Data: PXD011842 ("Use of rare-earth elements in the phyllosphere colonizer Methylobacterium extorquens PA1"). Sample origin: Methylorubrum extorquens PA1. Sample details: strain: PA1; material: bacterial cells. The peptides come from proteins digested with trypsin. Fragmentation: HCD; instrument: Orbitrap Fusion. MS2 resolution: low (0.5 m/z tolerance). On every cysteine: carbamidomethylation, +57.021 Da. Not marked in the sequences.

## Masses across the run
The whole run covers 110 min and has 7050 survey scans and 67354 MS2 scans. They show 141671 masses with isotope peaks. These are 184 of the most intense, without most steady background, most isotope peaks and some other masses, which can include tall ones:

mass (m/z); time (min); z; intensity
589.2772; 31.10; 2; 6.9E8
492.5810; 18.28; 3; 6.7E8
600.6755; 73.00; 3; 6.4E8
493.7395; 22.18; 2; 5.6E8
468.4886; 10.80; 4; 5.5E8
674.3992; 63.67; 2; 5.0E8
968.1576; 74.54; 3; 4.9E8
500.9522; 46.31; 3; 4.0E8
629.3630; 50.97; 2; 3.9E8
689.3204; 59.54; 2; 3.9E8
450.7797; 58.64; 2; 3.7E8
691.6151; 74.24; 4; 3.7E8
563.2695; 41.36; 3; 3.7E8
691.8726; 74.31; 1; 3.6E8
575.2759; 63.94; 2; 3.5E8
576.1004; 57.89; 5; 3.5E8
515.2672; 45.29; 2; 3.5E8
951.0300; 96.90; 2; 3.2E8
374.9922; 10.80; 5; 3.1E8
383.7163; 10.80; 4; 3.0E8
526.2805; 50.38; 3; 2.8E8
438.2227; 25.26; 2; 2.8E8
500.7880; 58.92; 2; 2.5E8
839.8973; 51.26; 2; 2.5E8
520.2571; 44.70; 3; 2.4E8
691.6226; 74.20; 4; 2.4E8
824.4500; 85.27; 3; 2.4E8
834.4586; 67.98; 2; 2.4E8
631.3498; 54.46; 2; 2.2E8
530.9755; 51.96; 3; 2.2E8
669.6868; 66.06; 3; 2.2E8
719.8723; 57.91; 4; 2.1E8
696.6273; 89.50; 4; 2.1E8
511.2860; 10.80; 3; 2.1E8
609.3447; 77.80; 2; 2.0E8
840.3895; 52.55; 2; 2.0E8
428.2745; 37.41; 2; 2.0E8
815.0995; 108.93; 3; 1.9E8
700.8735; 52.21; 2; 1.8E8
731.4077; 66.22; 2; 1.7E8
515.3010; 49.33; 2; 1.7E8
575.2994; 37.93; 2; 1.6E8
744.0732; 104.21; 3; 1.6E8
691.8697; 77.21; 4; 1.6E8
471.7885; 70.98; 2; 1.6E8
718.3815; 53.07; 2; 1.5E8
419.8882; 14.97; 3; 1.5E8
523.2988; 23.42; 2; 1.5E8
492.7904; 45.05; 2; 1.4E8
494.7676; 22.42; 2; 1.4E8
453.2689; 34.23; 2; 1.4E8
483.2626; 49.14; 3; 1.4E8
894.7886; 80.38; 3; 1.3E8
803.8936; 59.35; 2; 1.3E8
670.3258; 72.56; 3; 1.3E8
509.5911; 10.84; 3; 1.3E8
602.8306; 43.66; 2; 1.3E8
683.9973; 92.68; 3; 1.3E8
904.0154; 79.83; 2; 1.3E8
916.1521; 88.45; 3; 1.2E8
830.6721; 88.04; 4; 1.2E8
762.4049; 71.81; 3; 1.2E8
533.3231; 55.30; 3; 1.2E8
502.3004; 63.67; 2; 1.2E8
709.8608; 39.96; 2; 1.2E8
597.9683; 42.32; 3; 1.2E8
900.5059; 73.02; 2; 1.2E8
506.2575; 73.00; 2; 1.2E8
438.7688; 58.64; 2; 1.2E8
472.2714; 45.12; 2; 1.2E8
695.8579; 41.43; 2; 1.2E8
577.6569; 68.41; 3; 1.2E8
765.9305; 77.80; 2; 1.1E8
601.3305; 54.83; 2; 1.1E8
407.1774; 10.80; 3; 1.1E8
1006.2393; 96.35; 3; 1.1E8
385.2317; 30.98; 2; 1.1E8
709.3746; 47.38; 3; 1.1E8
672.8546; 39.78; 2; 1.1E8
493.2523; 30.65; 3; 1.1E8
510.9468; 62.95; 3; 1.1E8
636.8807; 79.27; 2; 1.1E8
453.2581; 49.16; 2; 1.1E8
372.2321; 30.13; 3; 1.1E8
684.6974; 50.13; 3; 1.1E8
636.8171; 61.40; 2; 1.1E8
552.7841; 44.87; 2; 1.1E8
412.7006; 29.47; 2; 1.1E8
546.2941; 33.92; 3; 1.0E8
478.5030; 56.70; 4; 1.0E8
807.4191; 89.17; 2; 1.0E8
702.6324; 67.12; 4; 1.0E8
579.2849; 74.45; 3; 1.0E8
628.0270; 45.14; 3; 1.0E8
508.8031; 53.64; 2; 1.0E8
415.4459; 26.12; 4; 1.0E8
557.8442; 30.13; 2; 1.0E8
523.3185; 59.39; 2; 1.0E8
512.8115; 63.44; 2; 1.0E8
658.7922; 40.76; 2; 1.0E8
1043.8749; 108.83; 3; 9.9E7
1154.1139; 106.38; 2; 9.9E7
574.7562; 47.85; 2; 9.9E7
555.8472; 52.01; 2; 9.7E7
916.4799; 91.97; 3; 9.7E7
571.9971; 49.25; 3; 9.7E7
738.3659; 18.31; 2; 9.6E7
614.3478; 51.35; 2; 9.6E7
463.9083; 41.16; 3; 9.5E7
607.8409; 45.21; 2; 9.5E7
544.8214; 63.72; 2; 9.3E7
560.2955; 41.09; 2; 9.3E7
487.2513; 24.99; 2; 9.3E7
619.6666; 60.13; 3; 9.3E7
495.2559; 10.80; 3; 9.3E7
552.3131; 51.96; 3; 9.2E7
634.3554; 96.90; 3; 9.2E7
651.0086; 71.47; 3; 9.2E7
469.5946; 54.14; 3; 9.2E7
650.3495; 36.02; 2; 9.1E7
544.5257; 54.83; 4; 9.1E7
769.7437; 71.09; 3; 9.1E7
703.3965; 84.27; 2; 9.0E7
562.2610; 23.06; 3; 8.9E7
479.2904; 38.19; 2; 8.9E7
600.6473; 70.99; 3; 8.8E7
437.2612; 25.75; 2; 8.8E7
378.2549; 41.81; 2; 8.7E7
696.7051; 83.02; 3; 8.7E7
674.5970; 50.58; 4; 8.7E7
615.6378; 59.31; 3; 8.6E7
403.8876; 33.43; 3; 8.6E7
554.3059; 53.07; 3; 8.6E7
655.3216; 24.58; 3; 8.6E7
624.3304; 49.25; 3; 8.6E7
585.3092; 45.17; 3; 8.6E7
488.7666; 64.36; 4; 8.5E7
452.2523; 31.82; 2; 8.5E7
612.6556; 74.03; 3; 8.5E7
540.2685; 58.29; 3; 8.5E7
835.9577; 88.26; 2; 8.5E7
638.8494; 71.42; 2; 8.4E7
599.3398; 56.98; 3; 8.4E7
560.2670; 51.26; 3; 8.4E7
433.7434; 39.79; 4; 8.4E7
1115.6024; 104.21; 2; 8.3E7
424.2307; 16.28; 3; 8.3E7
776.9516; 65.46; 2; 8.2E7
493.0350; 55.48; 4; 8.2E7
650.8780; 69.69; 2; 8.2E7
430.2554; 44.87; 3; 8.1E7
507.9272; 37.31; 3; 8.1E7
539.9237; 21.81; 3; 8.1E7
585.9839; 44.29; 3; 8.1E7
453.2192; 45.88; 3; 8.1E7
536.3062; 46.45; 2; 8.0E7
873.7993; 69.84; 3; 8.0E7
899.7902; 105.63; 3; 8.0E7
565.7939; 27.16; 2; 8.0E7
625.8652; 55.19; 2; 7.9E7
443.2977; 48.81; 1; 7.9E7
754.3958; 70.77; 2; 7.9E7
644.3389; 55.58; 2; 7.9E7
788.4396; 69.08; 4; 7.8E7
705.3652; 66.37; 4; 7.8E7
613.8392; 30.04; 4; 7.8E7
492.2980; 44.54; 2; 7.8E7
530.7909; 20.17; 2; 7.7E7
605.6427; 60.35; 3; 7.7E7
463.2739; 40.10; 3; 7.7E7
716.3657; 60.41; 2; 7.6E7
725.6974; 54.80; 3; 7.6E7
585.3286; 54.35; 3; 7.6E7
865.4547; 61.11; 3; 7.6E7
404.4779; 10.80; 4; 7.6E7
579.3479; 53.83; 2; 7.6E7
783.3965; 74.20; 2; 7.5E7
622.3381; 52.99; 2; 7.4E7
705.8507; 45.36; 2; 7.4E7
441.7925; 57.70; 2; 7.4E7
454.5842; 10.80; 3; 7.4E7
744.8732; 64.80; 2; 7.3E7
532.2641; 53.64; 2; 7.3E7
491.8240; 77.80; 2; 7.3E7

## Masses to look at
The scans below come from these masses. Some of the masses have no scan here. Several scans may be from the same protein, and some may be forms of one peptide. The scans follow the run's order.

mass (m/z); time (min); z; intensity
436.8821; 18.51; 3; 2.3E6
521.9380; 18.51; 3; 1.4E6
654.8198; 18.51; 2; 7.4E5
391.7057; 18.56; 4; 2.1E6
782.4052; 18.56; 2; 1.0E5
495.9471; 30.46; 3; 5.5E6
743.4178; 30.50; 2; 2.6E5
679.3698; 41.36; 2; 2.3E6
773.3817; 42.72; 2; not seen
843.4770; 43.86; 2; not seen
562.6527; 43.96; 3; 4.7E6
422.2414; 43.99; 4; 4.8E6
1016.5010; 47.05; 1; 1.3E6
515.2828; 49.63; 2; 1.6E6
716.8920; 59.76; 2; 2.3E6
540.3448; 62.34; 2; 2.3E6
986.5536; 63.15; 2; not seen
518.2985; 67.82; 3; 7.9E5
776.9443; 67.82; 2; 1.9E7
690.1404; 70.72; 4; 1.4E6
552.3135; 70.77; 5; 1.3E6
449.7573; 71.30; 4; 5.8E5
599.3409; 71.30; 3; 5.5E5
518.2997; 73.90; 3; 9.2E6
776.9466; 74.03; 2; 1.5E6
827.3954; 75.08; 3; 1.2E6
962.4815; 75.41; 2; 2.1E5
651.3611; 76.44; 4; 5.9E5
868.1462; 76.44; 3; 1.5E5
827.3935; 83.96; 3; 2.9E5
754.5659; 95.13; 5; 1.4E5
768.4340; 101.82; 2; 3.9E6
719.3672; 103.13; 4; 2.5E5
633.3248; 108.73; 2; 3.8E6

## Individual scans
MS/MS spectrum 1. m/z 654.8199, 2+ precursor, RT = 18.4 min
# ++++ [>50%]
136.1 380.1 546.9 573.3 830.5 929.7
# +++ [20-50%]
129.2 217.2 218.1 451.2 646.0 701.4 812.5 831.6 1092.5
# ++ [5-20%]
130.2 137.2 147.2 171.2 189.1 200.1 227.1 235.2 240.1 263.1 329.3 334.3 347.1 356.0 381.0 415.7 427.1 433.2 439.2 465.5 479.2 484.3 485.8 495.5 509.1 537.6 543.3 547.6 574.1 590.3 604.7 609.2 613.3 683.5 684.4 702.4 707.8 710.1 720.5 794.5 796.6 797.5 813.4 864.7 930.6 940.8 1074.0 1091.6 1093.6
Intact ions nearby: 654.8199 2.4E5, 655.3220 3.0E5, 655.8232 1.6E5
Annotated peaks: y1 +K = 147.2 | y5 = 573.3 | y6 +K = 701.4 | y7 +E = 830.5 | y7^2 = 415.7 | y8 +V = 929.7 | y8^2 = 465.5 | y9 +Y = 1092.5 | y9^2 = 546.9 | b2 +TD = 217.2 | b3 +Y = 380.1 | b4 +V = 479.2 | b9 = 1091.6 | y1-H2O = 129.2 | y3-H2O = 329.3 | y6-H2O = 683.5 | y6-NH3 = 684.4 | y7-H2O = 812.5 | b5-H2O = 590.3 | a2 = 189.1 | a4 = 451.2 | prec-H2O^2 = 646.0 | imm(Y) = 136.1 | b3 iso1 = 381.0 | y5 iso1 = 574.1 | y6 iso1 = 702.4 | y7 iso1 = 831.6 | y8 iso1 = 930.6 | y9 iso1 = 1093.6
Best hit: TDYVEKPEEAK, probability 99%

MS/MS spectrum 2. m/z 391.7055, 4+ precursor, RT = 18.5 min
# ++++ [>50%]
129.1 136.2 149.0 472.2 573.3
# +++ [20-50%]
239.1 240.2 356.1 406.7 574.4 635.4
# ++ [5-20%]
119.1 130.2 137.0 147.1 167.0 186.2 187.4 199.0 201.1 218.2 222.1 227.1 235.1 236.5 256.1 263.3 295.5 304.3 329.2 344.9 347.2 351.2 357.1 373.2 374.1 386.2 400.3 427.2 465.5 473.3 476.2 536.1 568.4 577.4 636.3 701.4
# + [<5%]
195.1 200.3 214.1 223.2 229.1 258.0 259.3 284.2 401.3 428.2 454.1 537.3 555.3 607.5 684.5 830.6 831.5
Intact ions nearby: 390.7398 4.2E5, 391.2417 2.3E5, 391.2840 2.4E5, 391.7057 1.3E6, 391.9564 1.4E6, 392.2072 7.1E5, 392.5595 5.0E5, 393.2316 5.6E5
Compared with scan 1, this peptide measures about 255.17 Da heavier. Shared peaks include that scan's y1, y5, y6, y7 and y8^2. Shifted by that mass: scan 1's b2 to 472.2 (b4 here), b3 to 635.4 (b5 here).
Annotated peaks: y1 +K = 147.1 | y2 +A = 218.2 | y3 +E = 347.2 | y4 +E = 476.2 | y5 +P = 573.3 | y6 +K = 701.4 | y6^2 = 351.2 | y7 +E = 830.6 | y8^2 +V = 465.5 | b2 +VR = 256.1 | b4 +TD = 472.2 | b5 +Y = 635.4 | y2-NH3 = 201.1 | y5-H2O = 555.3 | b2-NH3 or y4^2 = 239.1 | a3 or y3-H2O = 329.2 | y7-H2O^2 or b10^3 = 406.7 | imm(Y) = 136.2 | b4 iso1 = 473.3 | y5 iso1 = 574.4 | b5 iso1 = 636.3
Best hit: VRTDYVEKPEEAK, probability 99%

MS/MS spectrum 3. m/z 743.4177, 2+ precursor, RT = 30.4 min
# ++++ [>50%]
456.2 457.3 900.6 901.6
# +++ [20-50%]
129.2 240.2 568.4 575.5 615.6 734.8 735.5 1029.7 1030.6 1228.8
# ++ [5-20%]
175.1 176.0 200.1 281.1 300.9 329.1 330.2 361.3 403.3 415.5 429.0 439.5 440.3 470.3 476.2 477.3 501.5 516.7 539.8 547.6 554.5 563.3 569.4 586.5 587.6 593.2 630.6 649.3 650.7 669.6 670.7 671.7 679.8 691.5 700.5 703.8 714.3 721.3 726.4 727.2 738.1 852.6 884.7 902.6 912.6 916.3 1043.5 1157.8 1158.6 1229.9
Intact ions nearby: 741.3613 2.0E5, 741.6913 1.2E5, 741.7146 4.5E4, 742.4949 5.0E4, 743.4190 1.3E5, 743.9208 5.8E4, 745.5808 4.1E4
Annotated peaks: y1 +R = 175.1 | y4 +SLT = 476.2 | y5 +V = 575.5 | y8 +PLD = 900.6 | y9 +E = 1029.7 | y10 +K = 1157.8 | y11 +A = 1228.8 | b3 +KEA = 329.1 | b5 +KE = 586.5 | b8^2 +PLD = 456.2 | b2-H2O = 240.2 | b5-H2O = 568.4 | prec-H2O^2 = 734.8 | y8 iso1 = 901.6 | y9 iso1 = 1030.6 | y10 iso1 = 1158.6 | y11 iso1 = 1229.9
Best hit: KEAKEPLDVSLTR, probability 99%

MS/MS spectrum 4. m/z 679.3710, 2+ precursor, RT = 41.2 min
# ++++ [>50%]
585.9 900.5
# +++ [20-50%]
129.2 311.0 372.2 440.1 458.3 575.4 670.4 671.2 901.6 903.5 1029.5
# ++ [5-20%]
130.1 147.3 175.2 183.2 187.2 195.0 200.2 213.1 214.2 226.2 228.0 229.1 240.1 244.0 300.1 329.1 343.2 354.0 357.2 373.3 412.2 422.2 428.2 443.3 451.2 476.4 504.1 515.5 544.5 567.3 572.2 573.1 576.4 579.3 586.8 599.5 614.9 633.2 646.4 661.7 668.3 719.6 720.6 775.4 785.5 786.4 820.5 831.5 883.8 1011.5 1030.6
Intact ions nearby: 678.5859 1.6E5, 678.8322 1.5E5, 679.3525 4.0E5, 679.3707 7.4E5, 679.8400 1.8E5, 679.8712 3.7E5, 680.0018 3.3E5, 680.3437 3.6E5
Relative to scan 3, this peptide measures about 128.09 Da lighter. Shared peaks include that scan's y1, y4, y5, y8 and y9. Moved by the same mass: that scan's b5 to 458.3 (b4 here).
Annotated peaks: y1 +R = 175.2 | y4 +SLT = 476.4 | y5 +V = 575.4 | y8 +PLD = 900.5 | y9 +E = 1029.5 | y9^2 = 515.5 | y10^2 +K = 579.3 | y11^2 +A = 614.9 | b3 +EAK = 329.1 | b4 +E = 458.3 | b6 +PL = 668.3 | y7-H2O = 785.5 | y9-H2O = 1011.5 | b2-H2O = 183.2 | b4-H2O = 440.1 | prec-H2O^2 = 670.4 | y5 iso1 = 576.4 | y8 iso1 = 901.6 | y9 iso1 = 1030.6
Best hit: EAKEPLDVSLTR, probability 99%

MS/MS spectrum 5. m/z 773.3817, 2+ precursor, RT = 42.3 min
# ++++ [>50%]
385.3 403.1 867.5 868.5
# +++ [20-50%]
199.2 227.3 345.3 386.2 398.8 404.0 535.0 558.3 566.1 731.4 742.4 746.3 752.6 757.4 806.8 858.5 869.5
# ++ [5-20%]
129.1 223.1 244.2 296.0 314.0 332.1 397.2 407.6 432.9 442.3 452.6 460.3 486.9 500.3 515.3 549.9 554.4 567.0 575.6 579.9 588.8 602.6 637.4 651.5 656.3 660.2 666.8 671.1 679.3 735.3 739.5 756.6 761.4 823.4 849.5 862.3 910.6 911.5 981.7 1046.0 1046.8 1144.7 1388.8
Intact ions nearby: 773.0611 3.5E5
Annotated peaks: y5 = 558.3 | y8 +PPD = 867.5 | y12^2 = 651.5 | y13 +S = 1388.8 | b4 = 332.1 | b5 +A = 403.1 | b6 +Y = 566.1 | b7 +I = 679.3 | y1-H2O = 129.1 | y6-NH3 = 656.3 | b4-H2O = 314.0 | b5-H2O or y7^2 = 385.3 | b5 iso1 = 404.0 | b6 iso1 = 567.0
Best hit: (carb)-GGSSAYIPPDPAKDK, probability 85%

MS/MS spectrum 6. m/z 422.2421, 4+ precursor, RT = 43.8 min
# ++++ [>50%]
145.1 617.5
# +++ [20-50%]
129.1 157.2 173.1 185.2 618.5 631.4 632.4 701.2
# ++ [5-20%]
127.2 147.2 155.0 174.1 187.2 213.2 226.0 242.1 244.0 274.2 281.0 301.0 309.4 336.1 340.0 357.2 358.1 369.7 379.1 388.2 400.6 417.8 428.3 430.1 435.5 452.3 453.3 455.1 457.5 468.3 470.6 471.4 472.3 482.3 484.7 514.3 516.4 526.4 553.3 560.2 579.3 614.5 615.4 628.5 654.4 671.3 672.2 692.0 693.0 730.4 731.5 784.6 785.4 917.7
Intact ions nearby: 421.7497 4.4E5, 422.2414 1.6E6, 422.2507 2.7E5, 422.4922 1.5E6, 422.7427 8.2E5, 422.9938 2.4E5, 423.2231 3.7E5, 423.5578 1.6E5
Annotated peaks: y1 +K = 147.2 | y3 +KL = 388.2 | y5 +GD = 560.2 | y6 +G = 617.5 | y6^2 = 309.4 | y7 +I = 730.4 | y8^2 +E = 430.1 | y11^2 +LQG = 579.3 | y13^2 +DK = 701.2 | b2 +TA = 173.1 | y1-H2O = 129.1 | b2-H2O = 155.0 | b10-H2O^2 = 526.4 | a2 = 145.1 | a6 = 614.5 | prec-H2O^4 = 417.8 | y6 iso1 = 618.5
Best hit: TAIDKLQGEIGGDKLK, probability 99%

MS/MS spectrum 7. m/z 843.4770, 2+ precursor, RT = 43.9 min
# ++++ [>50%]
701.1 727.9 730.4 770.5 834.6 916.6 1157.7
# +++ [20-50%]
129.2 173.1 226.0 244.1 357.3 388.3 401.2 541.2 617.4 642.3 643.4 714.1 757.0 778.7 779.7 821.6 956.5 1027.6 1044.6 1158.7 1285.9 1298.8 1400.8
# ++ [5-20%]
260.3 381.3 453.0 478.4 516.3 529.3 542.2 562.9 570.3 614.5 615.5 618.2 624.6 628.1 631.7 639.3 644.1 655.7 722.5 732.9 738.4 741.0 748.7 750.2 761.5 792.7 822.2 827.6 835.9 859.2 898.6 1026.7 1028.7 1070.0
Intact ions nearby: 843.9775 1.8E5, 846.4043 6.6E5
The same neutral mass as scan 6, at another charge and at about the same time. The peaks in common include scan 6's b2, y3, y6, y7 and y13^2.
Annotated peaks: y2 +LK = 260.3 | y3 +K = 388.3 | y6 +GGD = 617.4 | y7 +I = 730.4 | y9 +GE = 916.6 | y10 +Q = 1044.6 | y11 +L = 1157.7 | y12 +K = 1285.9 | y13 +D = 1400.8 | y13^2 = 701.1 | b2 +TA = 173.1 | b4 +ID = 401.2 | b5 +K = 529.3 | b6 +L = 642.3 | b7 +Q = 770.5 | b8 +G = 827.6 | b9 +E = 956.5 | b13 = 1298.8 | b14^2 +K = 714.1 | y1-H2O = 129.2 | y10-NH3 = 1027.6 | prec-H2O^2 = 834.6 | y6 iso1 = 618.2 | y10-NH3 iso1 = 1028.7 | y11 iso1 = 1158.7
Best hit: TAIDKLQGEIGGDKLK, probability 99%

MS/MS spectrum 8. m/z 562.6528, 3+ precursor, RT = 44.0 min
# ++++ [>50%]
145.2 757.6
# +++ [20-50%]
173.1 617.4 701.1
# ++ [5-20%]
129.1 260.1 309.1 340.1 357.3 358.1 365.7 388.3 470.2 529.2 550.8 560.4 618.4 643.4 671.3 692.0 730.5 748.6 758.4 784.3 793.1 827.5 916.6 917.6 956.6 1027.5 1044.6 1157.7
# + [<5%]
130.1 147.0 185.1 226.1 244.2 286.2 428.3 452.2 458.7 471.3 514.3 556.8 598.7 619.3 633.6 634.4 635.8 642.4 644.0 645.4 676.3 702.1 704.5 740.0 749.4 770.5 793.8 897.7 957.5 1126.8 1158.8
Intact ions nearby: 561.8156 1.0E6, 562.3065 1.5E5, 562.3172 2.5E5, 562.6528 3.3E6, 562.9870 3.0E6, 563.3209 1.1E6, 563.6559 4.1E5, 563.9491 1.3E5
The same neutral mass as scan 6, at another charge and at about the same time. The peaks in common include that scan's b2, y3, y5, y6, y7 and y13^2.
Annotated peaks: y3 +KLK = 388.3 | y5 +GD = 560.4 | y6 +G = 617.4 | y7 +I = 730.5 | y7^2 = 365.7 | y9 +GE = 916.6 | y10 +Q = 1044.6 | y11 +L = 1157.7 | y12^2 +K = 643.4 | y13^2 +D = 701.1 | y14^2 +I = 757.6 | y15^2 +A = 793.1 | b2 +TA = 173.1 | b3 +I = 286.2 | b6 +DKL = 642.4 | b8 +QG = 827.5 | b9 +E = 956.6 | b11 +IG = 1126.8 | y1-H2O = 129.1 | y14-H2O^2 = 748.6 | a2 = 145.2 | y15-H2O^2 or y15-NH3^2 = 784.3 | y6 iso1 = 618.4 | y9 iso1 = 917.6 | b9 iso1 = 957.5 | y11 iso1 = 1158.8
Best hit: TAIDKLQGEIGGDKLK, probability 99%

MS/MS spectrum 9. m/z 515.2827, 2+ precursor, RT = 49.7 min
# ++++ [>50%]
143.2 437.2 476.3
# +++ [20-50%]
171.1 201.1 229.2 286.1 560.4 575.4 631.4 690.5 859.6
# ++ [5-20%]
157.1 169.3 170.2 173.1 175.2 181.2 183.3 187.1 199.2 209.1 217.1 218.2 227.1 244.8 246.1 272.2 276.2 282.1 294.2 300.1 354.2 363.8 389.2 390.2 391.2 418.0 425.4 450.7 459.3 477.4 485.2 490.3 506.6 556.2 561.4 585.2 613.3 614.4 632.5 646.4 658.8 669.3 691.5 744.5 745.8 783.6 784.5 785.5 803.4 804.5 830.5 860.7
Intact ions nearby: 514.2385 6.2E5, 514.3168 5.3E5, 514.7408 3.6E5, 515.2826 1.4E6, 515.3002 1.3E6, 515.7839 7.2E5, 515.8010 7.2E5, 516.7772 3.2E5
Against scan 4, the neutral mass is about 328.18 Da lighter. Shared peaks include scan 4's y1, y4 and y5. Shifted by that mass, divided by the ion's charge: scan 4's y11^2 to 450.7 (y8^2 here).
Annotated peaks: y1 +R = 175.2 | y2 +T = 276.2 | y3 +L = 389.2 | y4 +S = 476.3 | y5 +V = 575.4 | y6 +D = 690.5 | y7 +L = 803.4 | y8^2 +P = 450.7 | b2 +EP = 227.1 | y1-H2O = 157.1 | b2-H2O = 209.1 | b4-H2O = 437.2 | a2 = 199.2 | a6 = 613.3 | y4 iso1 = 477.4 | y6 iso1 = 691.5 | y7 iso1 = 804.5
Best hit: EPLDVSLTR, probability 99%

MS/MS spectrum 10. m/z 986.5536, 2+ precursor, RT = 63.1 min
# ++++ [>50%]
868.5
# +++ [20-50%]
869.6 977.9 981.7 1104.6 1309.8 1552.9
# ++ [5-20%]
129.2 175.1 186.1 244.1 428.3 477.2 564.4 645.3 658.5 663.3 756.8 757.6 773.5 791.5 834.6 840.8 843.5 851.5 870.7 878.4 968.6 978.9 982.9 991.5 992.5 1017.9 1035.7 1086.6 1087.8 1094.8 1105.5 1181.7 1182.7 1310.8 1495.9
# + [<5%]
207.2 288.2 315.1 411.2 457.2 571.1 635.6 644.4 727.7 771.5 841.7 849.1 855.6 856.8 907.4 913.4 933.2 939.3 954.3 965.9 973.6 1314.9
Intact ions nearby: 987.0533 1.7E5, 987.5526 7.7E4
Annotated peaks: y1 +R = 175.1 | y2 +L = 288.2 | y7 = 658.5 | y8 +L = 771.5 | y9 +P = 868.5 | y10 +I = 981.7 | y11 +I = 1094.8 | y12 +S = 1181.7 | y13 +Q = 1309.8 | y15 +SV = 1495.9 | y16 +G = 1552.9 | b5 = 477.2 | b6 +S = 564.4 | b7 +V = 663.3 | b8 +Q = 791.5 | b9 +S = 878.4 | b10 +I = 991.5 | b11 +I = 1104.6 | b13 +PL = 1314.9 | y9-NH3 = 851.5 | b7-H2O = 645.3 | b8-H2O = 773.5 | b10-H2O = 973.6 | b11-H2O = 1086.6 | a2 = 207.2 | prec-H2O^2 = 977.9 | y9 iso1 = 869.6 | b11 iso1 = 1105.5 | y12 iso1 = 1182.7 | y13 iso1 = 1310.8
Best hit: SFGKGSVQSIIPLGGQGALR, probability 99%

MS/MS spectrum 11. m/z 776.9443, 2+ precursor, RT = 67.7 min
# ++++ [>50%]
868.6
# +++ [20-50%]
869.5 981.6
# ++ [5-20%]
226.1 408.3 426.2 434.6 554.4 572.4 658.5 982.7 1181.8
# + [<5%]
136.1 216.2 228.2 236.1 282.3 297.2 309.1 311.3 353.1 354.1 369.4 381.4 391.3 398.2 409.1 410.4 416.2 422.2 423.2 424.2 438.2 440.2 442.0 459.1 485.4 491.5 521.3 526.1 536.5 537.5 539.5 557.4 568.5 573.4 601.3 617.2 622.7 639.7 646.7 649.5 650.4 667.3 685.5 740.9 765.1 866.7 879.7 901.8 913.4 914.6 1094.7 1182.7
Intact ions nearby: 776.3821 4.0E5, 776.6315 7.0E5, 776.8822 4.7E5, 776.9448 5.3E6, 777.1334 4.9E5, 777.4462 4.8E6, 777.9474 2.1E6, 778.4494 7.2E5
Against scan 10, this peptide measures about 419.22 Da lighter. Shared peaks include scan 10's y7, y9, y10, y11 and y12. Shifted by that mass: scan 10's b9 to 459.1 (b5 here), b10 to 572.4 (b6 here), b11 to 685.5 (b7 here).
Annotated peaks: y7 = 658.5 | y9 +PL = 868.6 | y10 +I = 981.6 | y10^2 = 491.5 | y11 +I = 1094.7 | y12 +S = 1181.8 | b5 = 459.1 | b6 +I = 572.4 | b7 +I = 685.5 | b3-H2O = 226.1 | b6-H2O = 554.4 | a3 = 216.2 | b6 iso1 = 573.4 | y9 iso1 = 869.5 | y10 iso1 = 982.7 | y12 iso1 = 1182.7
Best hit: GSVQSIIPLGGQGALR, probability 90%

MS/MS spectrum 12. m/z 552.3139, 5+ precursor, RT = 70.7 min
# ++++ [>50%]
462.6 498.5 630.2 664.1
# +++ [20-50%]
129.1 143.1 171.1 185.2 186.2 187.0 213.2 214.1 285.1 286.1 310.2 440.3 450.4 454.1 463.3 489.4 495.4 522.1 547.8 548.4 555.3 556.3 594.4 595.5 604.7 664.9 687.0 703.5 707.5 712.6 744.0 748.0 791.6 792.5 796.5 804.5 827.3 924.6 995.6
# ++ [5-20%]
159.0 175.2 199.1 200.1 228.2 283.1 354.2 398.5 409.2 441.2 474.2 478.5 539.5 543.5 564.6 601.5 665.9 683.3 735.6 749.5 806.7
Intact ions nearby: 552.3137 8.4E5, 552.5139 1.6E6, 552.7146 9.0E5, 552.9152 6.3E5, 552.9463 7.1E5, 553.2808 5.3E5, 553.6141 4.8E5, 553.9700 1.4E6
Annotated peaks: y1 +R = 175.2 | y3 +HK = 440.3 | y4 +D = 555.3 | y5 +Q = 683.3 | y6 +L = 796.5 | y8 +GA = 924.6 | y9 +A = 995.6 | y9^2 = 498.5 | y13^2 = 712.6 | y14^2 +A = 748.0 | y15^2 +S = 791.6 | y16^2 +A = 827.3 | b3 +GKP = 283.1 | b5 +IV = 495.4 | b6 +V = 594.4 | b7 +L = 707.5 | b7^2 = 354.2 | b8 +V = 806.7 | b10^2 +NG = 489.4
Best hit: GKPIVVLVNGGAASASEIVAGALQDHKR, probability 99%

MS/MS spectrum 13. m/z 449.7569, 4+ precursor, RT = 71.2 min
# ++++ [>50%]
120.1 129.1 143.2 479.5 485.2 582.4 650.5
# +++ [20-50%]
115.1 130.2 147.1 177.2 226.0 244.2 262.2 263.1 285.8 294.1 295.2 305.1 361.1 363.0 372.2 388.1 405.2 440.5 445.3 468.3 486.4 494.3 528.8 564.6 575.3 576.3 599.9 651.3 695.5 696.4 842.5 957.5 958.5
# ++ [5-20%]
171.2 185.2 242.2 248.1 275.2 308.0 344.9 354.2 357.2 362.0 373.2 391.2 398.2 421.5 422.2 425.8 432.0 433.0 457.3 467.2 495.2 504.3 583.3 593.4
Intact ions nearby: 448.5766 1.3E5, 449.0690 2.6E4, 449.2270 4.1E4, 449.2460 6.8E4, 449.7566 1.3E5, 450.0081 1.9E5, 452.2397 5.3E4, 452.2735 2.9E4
Annotated peaks: y1 +K = 147.1 | y2 +Q = 275.2 | y3 +I = 388.1 | y4 +G = 445.3 | y5 +H = 582.4 | y6 +L = 695.5 | y7 +F = 842.5 | y8 +D = 957.5 | y8^2 = 479.5 | y9^2 +V = 528.8 | y10^2 +A = 564.6 | y11^2 +A = 599.9 | b2 +DK = 244.2 | b3 +Q = 372.2 | b4 +L = 485.2 | y1-H2O = 129.1 | b3-H2O = 354.2 | b4-NH3 = 468.3 | a4 = 457.3 | imm(F) = 120.1 | b4 iso1 = 486.4 | y5 iso1 = 583.3
Best hit: DKQLIAAVDFLHGIQK, probability 99%

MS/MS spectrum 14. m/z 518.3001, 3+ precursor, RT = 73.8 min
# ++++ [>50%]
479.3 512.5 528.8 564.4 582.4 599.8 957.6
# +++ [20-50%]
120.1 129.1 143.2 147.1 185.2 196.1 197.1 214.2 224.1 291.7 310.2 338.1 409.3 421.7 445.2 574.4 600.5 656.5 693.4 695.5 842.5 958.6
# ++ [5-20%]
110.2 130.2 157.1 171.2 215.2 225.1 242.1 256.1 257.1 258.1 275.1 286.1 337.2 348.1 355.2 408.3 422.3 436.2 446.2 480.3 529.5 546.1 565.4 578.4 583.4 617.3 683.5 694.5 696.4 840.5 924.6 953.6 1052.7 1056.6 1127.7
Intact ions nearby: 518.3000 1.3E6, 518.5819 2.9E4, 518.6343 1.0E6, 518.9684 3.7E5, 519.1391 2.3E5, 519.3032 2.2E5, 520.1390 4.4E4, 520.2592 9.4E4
Relative to scan 13, the neutral mass is about 243.12 Da lighter. The peaks in common include that scan's y4, y5, y6, y7, y8, y8^2, y9^2 and y11^2. Shifted by that mass: scan 13's b4 to 242.1 (b2 here).
Annotated peaks: y1 +K = 147.1 | y2 +Q = 275.1 | y4 +GI = 445.2 | y5 +H = 582.4 | y5^2 = 291.7 | y6 +L = 695.5 | y7 +F = 842.5 | y7^2 = 421.7 | y8 +D = 957.6 | y8^2 = 479.3 | y9 +V = 1056.6 | y9^2 = 528.8 | y10 +A = 1127.7 | y11^2 +A = 599.8 | y12^2 +I = 656.5 | b2 +QL = 242.1 | b3 +I = 355.2 | y1-H2O = 129.1 | b4-H2O = 408.3 | b4-NH3 = 409.3 | b6-H2O = 578.4 | b7-H2O = 693.4 | b8-H2O = 840.5 | b9-H2O = 953.6 | b10-H2O^2 = 546.1 | b11-H2O^2 = 574.4 | a2 = 214.2 | y10^2 or y5-H2O = 564.4 | prec-H2O^3 = 512.5 | imm(H) = 110.2 | imm(F) = 120.1 | y4 iso1 = 446.2 | b7-H2O iso1 = 694.5 | y6 iso1 = 696.4 | y8 iso1 = 958.6
Best hit: QLIAAVDFLHGIQK, probability 99%

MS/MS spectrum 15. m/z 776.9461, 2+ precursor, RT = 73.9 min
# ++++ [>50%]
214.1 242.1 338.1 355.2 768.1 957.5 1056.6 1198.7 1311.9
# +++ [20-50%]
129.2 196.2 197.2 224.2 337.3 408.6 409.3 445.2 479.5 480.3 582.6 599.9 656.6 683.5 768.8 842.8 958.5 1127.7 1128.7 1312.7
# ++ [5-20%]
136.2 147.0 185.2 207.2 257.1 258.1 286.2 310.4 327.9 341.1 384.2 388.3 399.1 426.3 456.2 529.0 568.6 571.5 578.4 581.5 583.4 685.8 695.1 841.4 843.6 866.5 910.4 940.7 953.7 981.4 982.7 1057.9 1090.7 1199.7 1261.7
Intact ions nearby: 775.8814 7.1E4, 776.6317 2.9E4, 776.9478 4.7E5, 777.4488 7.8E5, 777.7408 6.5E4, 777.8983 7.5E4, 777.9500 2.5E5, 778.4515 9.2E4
Same neutral mass as scan 14, in a different charge state and at about the same time. Shared peaks include that scan's y5, y7, y8, y9, y9^2, y10, y11^2 and y12^2.
Annotated peaks: y1 +K = 147.0 | y3 +IQ = 388.3 | y4 +G = 445.2 | y5 +H = 582.6 | y7 +FL = 842.8 | y8 +D = 957.5 | y9 +V = 1056.6 | y9^2 = 529.0 | y10 +A = 1127.7 | y11 +A = 1198.7 | y11^2 = 599.9 | y12 +I = 1311.9 | y12^2 = 656.6 | b2 +QL = 242.1 | b3 +I = 355.2 | b4 +A = 426.3 | y1-H2O = 129.2 | y2-H2O = 257.1 | b2-H2O = 224.2 | b3-H2O = 337.3 | b3-NH3 = 338.1 | b4-NH3 = 409.3 | b5-NH3 = 480.3 | b6-H2O = 578.4 | b8-NH3 = 841.4 | b9-H2O = 953.7 | b10-H2O = 1090.7 | b12-NH3 = 1261.7 | a2 = 214.1 | a6 = 568.6 | y8^2 or b5-H2O = 479.5 | prec-H2O^2 = 768.1 | prec-NH3^2 = 768.8 | y8 iso1 = 958.5 | y10 iso1 = 1128.7 | y11 iso1 = 1199.7
Best hit: QLIAAVDFLHGIQK, probability 99%

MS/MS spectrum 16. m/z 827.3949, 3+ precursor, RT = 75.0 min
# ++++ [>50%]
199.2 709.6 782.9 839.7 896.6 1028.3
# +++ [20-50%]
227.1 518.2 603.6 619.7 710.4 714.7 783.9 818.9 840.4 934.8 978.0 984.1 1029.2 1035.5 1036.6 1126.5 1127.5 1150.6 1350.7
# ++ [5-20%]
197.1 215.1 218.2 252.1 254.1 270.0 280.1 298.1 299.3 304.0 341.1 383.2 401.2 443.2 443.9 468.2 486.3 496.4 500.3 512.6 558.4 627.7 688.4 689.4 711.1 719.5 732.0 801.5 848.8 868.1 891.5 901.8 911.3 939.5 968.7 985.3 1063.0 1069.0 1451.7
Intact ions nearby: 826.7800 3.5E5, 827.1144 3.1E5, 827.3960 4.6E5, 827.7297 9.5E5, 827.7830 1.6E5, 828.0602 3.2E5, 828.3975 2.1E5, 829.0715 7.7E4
Annotated peaks: y2 +AK = 218.2 | y7 = 801.5 | y7^2 = 401.2 | y9 +PH = 1035.5 | y9^2 = 518.2 | y10 +D = 1150.6 | y12 +SL = 1350.7 | y13 +T = 1451.7 | y14^2 +L = 782.9 | y15^2 +M = 848.8 | y17^2 +N(deam)G = 934.8 | y18^2 +V = 984.1 | y20^2 +SA = 1063.0 | b2 +LI = 227.1 | b4 +ES = 443.2 | y16-H2O^2 = 868.1 | b5-H2O = 496.4 | a2 = 199.2
Best hit: LIESAVN(deam)GMLTSLDPHSSYMDAK, probability 85%

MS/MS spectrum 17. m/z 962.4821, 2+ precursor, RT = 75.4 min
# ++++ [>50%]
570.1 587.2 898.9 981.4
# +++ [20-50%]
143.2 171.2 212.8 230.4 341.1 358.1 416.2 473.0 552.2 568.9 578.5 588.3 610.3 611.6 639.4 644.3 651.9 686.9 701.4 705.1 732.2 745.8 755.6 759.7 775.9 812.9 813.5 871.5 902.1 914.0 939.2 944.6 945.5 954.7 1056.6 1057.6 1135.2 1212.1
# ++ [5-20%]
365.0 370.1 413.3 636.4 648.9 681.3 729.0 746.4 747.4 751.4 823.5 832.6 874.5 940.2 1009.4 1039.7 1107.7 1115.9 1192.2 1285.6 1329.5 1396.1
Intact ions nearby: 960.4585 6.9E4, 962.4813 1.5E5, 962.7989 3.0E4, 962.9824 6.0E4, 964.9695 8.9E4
Annotated peaks: y5 = 587.2 | y9 = 1056.6 | y10^2 +V = 578.5 | y14^2 = 812.9 | b2 +GI = 171.2 | b9 = 981.4 | y3-NH3 = 358.1 | b7-H2O = 751.4 | a2 = 143.2 | y5 iso1 = 588.3
Best hit: GIEPDQEVLQEVPDDLK, probability 90%

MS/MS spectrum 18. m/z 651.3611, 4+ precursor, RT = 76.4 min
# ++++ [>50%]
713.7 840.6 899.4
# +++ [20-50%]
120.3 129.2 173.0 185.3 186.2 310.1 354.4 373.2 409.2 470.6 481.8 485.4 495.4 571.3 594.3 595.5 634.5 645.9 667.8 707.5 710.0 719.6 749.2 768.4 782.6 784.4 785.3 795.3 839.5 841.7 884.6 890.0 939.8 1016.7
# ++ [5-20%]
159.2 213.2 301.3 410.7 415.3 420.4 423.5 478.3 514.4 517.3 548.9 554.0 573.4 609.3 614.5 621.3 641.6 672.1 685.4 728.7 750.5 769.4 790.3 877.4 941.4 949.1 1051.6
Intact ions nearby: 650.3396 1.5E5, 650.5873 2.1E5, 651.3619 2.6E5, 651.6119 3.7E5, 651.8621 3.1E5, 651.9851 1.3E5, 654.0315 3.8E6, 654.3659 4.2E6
Compared with scan 12, this peptide measures about 155.12 Da lighter. Recurring here: scan 12's b5, b6, b7 and b7^2. Shifted by that mass, divided by the ion's charge: that scan's y15^2 to 713.7 (y14^2 here).
Annotated peaks: y7 = 768.4 | y8 +A = 839.5 | y8^2 = 420.4 | y10 +IV = 1051.6 | y12^2 +SE = 634.5 | y14^2 +SA = 713.7 | y15^2 +A = 749.2 | y16^2 +A = 784.4 | y19^2 +N(deam)GG = 899.4 | b2 +GK = 186.2 | b5 +PIV = 495.4 | b6 +V = 594.3 | b7 +L = 707.5 | b7^2 = 354.4 | b12^2 = 554.0 | y1-H2O = 129.2 | y7-H2O = 750.5 | b5-NH3 = 478.3
Best hit: GKPIVVLVN(deam)GGAASASEIVAGALQDHK, probability 95%

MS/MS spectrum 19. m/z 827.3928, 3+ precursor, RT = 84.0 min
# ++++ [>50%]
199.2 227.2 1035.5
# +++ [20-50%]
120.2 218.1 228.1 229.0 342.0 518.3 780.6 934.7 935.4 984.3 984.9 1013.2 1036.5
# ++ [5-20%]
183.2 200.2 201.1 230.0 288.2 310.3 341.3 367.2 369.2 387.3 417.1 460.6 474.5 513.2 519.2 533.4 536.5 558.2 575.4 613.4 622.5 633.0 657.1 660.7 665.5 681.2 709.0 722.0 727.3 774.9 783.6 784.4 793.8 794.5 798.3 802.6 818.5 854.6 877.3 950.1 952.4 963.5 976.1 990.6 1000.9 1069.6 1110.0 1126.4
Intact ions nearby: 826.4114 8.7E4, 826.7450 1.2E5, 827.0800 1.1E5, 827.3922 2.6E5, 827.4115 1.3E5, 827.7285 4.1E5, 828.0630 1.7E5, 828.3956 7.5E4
Annotated peaks: nothing assigned
Best hit: unassigned

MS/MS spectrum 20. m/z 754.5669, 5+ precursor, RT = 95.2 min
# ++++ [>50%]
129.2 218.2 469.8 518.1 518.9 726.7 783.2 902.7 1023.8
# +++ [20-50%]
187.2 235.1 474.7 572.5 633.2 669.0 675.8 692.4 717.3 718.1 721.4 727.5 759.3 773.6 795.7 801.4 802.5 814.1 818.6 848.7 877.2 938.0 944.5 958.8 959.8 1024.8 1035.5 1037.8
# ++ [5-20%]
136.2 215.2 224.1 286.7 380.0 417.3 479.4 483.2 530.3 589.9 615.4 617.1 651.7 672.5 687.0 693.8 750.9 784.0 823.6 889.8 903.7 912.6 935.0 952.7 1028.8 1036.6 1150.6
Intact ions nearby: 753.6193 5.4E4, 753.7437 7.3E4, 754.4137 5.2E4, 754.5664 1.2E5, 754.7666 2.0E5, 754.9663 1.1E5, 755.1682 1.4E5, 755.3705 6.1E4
Compared with scan 16, the neutral mass is about 1288.64 Da heavier. Recurring here: that scan's y2, y7, y9, y10, y14^2 and y15^2.
Annotated peaks: y2 +AK = 218.2 | y7 = 801.4 | y8^2 +H = 469.8 | y9 +P = 1035.5 | y10 +D = 1150.6 | y13^2 +TSL = 726.7 | y14^2 +L = 783.2 | y15^2 +M = 848.7 | y16^2 +G = 877.2 | b3 +TDY = 380.0 | b4 +V = 479.4 | b7^2 +EKP = 417.3 | b14^2 = 823.6 | b16^2 +SA = 902.7 | b19^2 +VNG = 1037.8 | b19^3 = 692.4 | b21^3 +ML = 773.6 | y1-H2O = 129.2 | b19-H2O^2 = 1028.8 | imm(Y) = 136.2 | y9 iso1 = 1036.6
Best hit: TDYVEKPEEAKLIESAVNGMLTSLDPHSSYMDAK, probability 90%

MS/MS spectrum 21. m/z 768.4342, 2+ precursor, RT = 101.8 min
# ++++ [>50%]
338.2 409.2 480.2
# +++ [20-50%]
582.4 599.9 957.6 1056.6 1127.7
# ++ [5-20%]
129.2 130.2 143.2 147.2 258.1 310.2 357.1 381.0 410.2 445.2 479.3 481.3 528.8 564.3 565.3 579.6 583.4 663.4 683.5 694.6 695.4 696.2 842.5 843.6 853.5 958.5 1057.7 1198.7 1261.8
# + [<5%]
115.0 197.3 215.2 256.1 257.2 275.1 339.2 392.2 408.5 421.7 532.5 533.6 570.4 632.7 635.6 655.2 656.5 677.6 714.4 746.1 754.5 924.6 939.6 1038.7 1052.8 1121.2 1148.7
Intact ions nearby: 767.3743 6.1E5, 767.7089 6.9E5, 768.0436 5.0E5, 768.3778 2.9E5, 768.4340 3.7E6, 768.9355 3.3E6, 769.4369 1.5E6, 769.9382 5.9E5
Against scan 15, the neutral mass is about 17.02 Da lighter. Recurring here: scan 15's y7, y8, y9, y9^2, y10, y11, y11^2 and y12^2. Shifted by that mass: scan 15's b3 to 338.2, b4 to 409.2.
Annotated peaks: y1 +K = 147.2 | y2 +Q = 275.1 | y4 +GI = 445.2 | y5 +H = 582.4 | y6 +L = 695.4 | y7 +F = 842.5 | y8 +D = 957.6 | y8^2 = 479.3 | y9 +V = 1056.6 | y9^2 = 528.8 | y10 +A = 1127.7 | y11 +A = 1198.7 | y11^2 = 599.9 | y12^2 +I = 656.5 | b3 +(pyro)-QLI = 338.2 | b4 +A = 409.2 | b5 +A = 480.2 | b11 = 1148.7 | b12 +I = 1261.8 | y2-H2O = 257.2 | y2-NH3 = 258.1 | y8-H2O = 939.6 | y9-H2O = 1038.7 | b4-NH3 = 392.2 | a3 = 310.2 | y5-H2O or y10^2 = 564.3 | b4 iso1 = 410.2 | b5 iso1 = 481.3 | y5 iso1 = 583.4 | y6 iso1 = 696.2 | y7 iso1 = 843.6 | y8 iso1 = 958.5 | y9 iso1 = 1057.7
Best hit: (pyro)-QLIAAVDFLHGIQK, probability 99%

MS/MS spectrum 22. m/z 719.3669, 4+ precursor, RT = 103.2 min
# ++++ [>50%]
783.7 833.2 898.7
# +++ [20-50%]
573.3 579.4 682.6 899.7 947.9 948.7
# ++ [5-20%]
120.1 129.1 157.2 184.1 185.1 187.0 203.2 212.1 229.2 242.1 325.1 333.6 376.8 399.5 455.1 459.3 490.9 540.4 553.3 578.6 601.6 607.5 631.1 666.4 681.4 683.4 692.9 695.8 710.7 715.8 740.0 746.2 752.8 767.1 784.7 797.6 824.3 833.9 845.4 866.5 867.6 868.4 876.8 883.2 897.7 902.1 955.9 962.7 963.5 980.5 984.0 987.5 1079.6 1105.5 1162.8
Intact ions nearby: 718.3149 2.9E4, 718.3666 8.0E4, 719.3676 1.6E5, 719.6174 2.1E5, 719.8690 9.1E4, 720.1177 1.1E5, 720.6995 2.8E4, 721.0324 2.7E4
Annotated peaks: y8^2 = 459.3 | y10^2 +LD = 573.3 | y12^2 +AF = 682.6 | y13^2 +D = 740.0 | y14^2 +S = 783.7 | y15^2 +V = 833.2 | y16^2 +M = 898.7 | y17^2 +V = 947.9 | y18^2 +A = 984.0 | y20^2 +DQ = 1105.5 | b2 +NN = 229.2 | b6 = 553.3 | b7 +L = 666.4 | b10 +DQA = 980.5 | b10^2 = 490.9 | b11 +V = 1079.6 | b11^2 = 540.4 | y1-H2O = 157.2 | b2-NH3 = 212.1 | b10-NH3 = 963.5 | imm(F) = 120.1
Best hit: NNPGGLLDQAVMVSDAFLDRGEIVSTR, probability 90%

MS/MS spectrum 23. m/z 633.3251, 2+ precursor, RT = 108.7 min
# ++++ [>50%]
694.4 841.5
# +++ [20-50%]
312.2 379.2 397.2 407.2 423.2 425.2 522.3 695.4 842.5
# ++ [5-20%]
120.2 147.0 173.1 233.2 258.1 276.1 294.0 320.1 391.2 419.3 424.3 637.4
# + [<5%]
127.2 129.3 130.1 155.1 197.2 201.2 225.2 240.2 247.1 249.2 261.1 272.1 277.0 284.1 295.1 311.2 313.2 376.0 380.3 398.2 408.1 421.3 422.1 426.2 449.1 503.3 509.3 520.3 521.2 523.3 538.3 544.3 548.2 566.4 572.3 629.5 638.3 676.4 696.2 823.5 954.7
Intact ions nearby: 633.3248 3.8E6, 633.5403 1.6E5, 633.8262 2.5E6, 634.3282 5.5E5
Annotated peaks: y1 +K = 147.0 | y2 +E = 276.1 | y3 +F = 423.2 | y4 +V = 522.3 | y5 +D = 637.4 | y6 +G = 694.4 | y7 +F = 841.5 | y7^2 = 421.3 | b2 +(pyro)-QL = 225.2 | b3 +S = 312.2 | b4 +L = 425.2 | b5 +F = 572.3 | y2-H2O = 258.1 | y6-H2O = 676.4 | b4-H2O = 407.2 | a2 = 197.2 | a3 = 284.1 | a4 = 397.2 | imm(F) = 120.2 | y3 iso1 = 424.3 | b4 iso1 = 426.2 | y4 iso1 = 523.3 | y5 iso1 = 638.3 | y6 iso1 = 695.4 | y7 iso1 = 842.5
Best hit: (pyro)-QLSLFGDVFEK, probability 99%

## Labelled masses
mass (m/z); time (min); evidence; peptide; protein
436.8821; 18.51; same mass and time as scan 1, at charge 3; TDYVEKPEEAK; Peptidase S41 (A0A1S1NZK6)
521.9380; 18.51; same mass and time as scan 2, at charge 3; VRTDYVEKPEEAK; Peptidase S41 (A0A1S1NZK6)
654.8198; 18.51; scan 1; TDYVEKPEEAK; Peptidase S41 (A0A1S1NZK6)
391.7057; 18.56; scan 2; VRTDYVEKPEEAK; Peptidase S41 (A0A1S1NZK6)
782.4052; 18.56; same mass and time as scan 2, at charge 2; VRTDYVEKPEEAK; Peptidase S41 (A0A1S1NZK6)
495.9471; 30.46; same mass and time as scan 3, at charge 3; KEAKEPLDVSLTR; Peptidase S41 (A0A1S1NZK6)
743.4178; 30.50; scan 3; KEAKEPLDVSLTR; Peptidase S41 (A0A1S1NZK6)
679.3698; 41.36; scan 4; EAKEPLDVSLTR; Peptidase S41 (A0A1S1NZK6)
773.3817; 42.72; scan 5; (carb)-GGSSAYIPPDPAKDK; Peptidase S41 (A0A1S1NZK6)
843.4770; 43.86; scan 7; TAIDKLQGEIGGDKLK; Peptidase S41 (A0A1S1NZK6)
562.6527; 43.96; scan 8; TAIDKLQGEIGGDKLK; Peptidase S41 (A0A1S1NZK6)
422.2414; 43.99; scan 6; TAIDKLQGEIGGDKLK; Peptidase S41 (A0A1S1NZK6)
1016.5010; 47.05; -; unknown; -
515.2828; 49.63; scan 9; EPLDVSLTR; Peptidase S41 (A0A1S1NZK6)
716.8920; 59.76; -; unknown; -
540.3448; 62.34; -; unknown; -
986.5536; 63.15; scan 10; SFGKGSVQSIIPLGGQGALR; Peptidase S41 (A0A1S1NZK6)
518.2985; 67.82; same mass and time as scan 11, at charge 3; GSVQSIIPLGGQGALR; Peptidase S41 (A0A1S1NZK6)
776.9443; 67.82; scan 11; GSVQSIIPLGGQGALR; Peptidase S41 (A0A1S1NZK6)
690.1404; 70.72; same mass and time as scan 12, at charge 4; GKPIVVLVNGGAASASEIVAGALQDHKR; Peptidase S41 (A0A1S1NZK6)
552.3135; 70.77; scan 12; GKPIVVLVNGGAASASEIVAGALQDHKR; Peptidase S41 (A0A1S1NZK6)
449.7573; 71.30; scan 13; DKQLIAAVDFLHGIQK; Peptidase S41 (A0A1S1NZK6)
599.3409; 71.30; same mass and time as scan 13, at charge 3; DKQLIAAVDFLHGIQK; Peptidase S41 (A0A1S1NZK6)
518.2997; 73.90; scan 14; QLIAAVDFLHGIQK; Peptidase S41 (A0A1S1NZK6)
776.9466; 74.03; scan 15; QLIAAVDFLHGIQK; Peptidase S41 (A0A1S1NZK6)
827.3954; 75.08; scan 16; LIESAVN(deam)GMLTSLDPHSSYMDAK; Peptidase S41 (A0A1S1NZK6)
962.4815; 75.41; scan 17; GIEPDQEVLQEVPDDLK; Peptidase S41 (A0A1S1NZK6)
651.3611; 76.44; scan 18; GKPIVVLVN(deam)GGAASASEIVAGALQDHK; Peptidase S41 (A0A1S1NZK6)
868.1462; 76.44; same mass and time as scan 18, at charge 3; GKPIVVLVN(deam)GGAASASEIVAGALQDHK; Peptidase S41 (A0A1S1NZK6)
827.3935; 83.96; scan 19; unknown; -
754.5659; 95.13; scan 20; TDYVEKPEEAKLIESAVNGMLTSLDPHSSYMDAK; Peptidase S41 (A0A1S1NZK6)
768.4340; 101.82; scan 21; (pyro)-QLIAAVDFLHGIQK; Peptidase S41 (A0A1S1NZK6)
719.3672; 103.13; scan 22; NNPGGLLDQAVMVSDAFLDRGEIVSTR; Peptidase S41 (A0A1S1NZK6)
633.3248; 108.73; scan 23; (pyro)-QLSLFGDVFEK; Peptidase S41 (A0A1S1NZK6)

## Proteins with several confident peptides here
- Scans 1, 2, 3, 4, 5, 6, 7, 8, 9, 10, 11, 12, 13, 14, 15, 16, 17, 18, 20, 21, 22 and 23: 18 peptides of Peptidase S41 (BK022_26465, A0A1S1NZK6, Methylorubrum extorquens). These scans cover residues 42-88, 172-184, 219-234, 242-268, 288-315, 323-342, 360-376 and 400-428 of its 440 residues.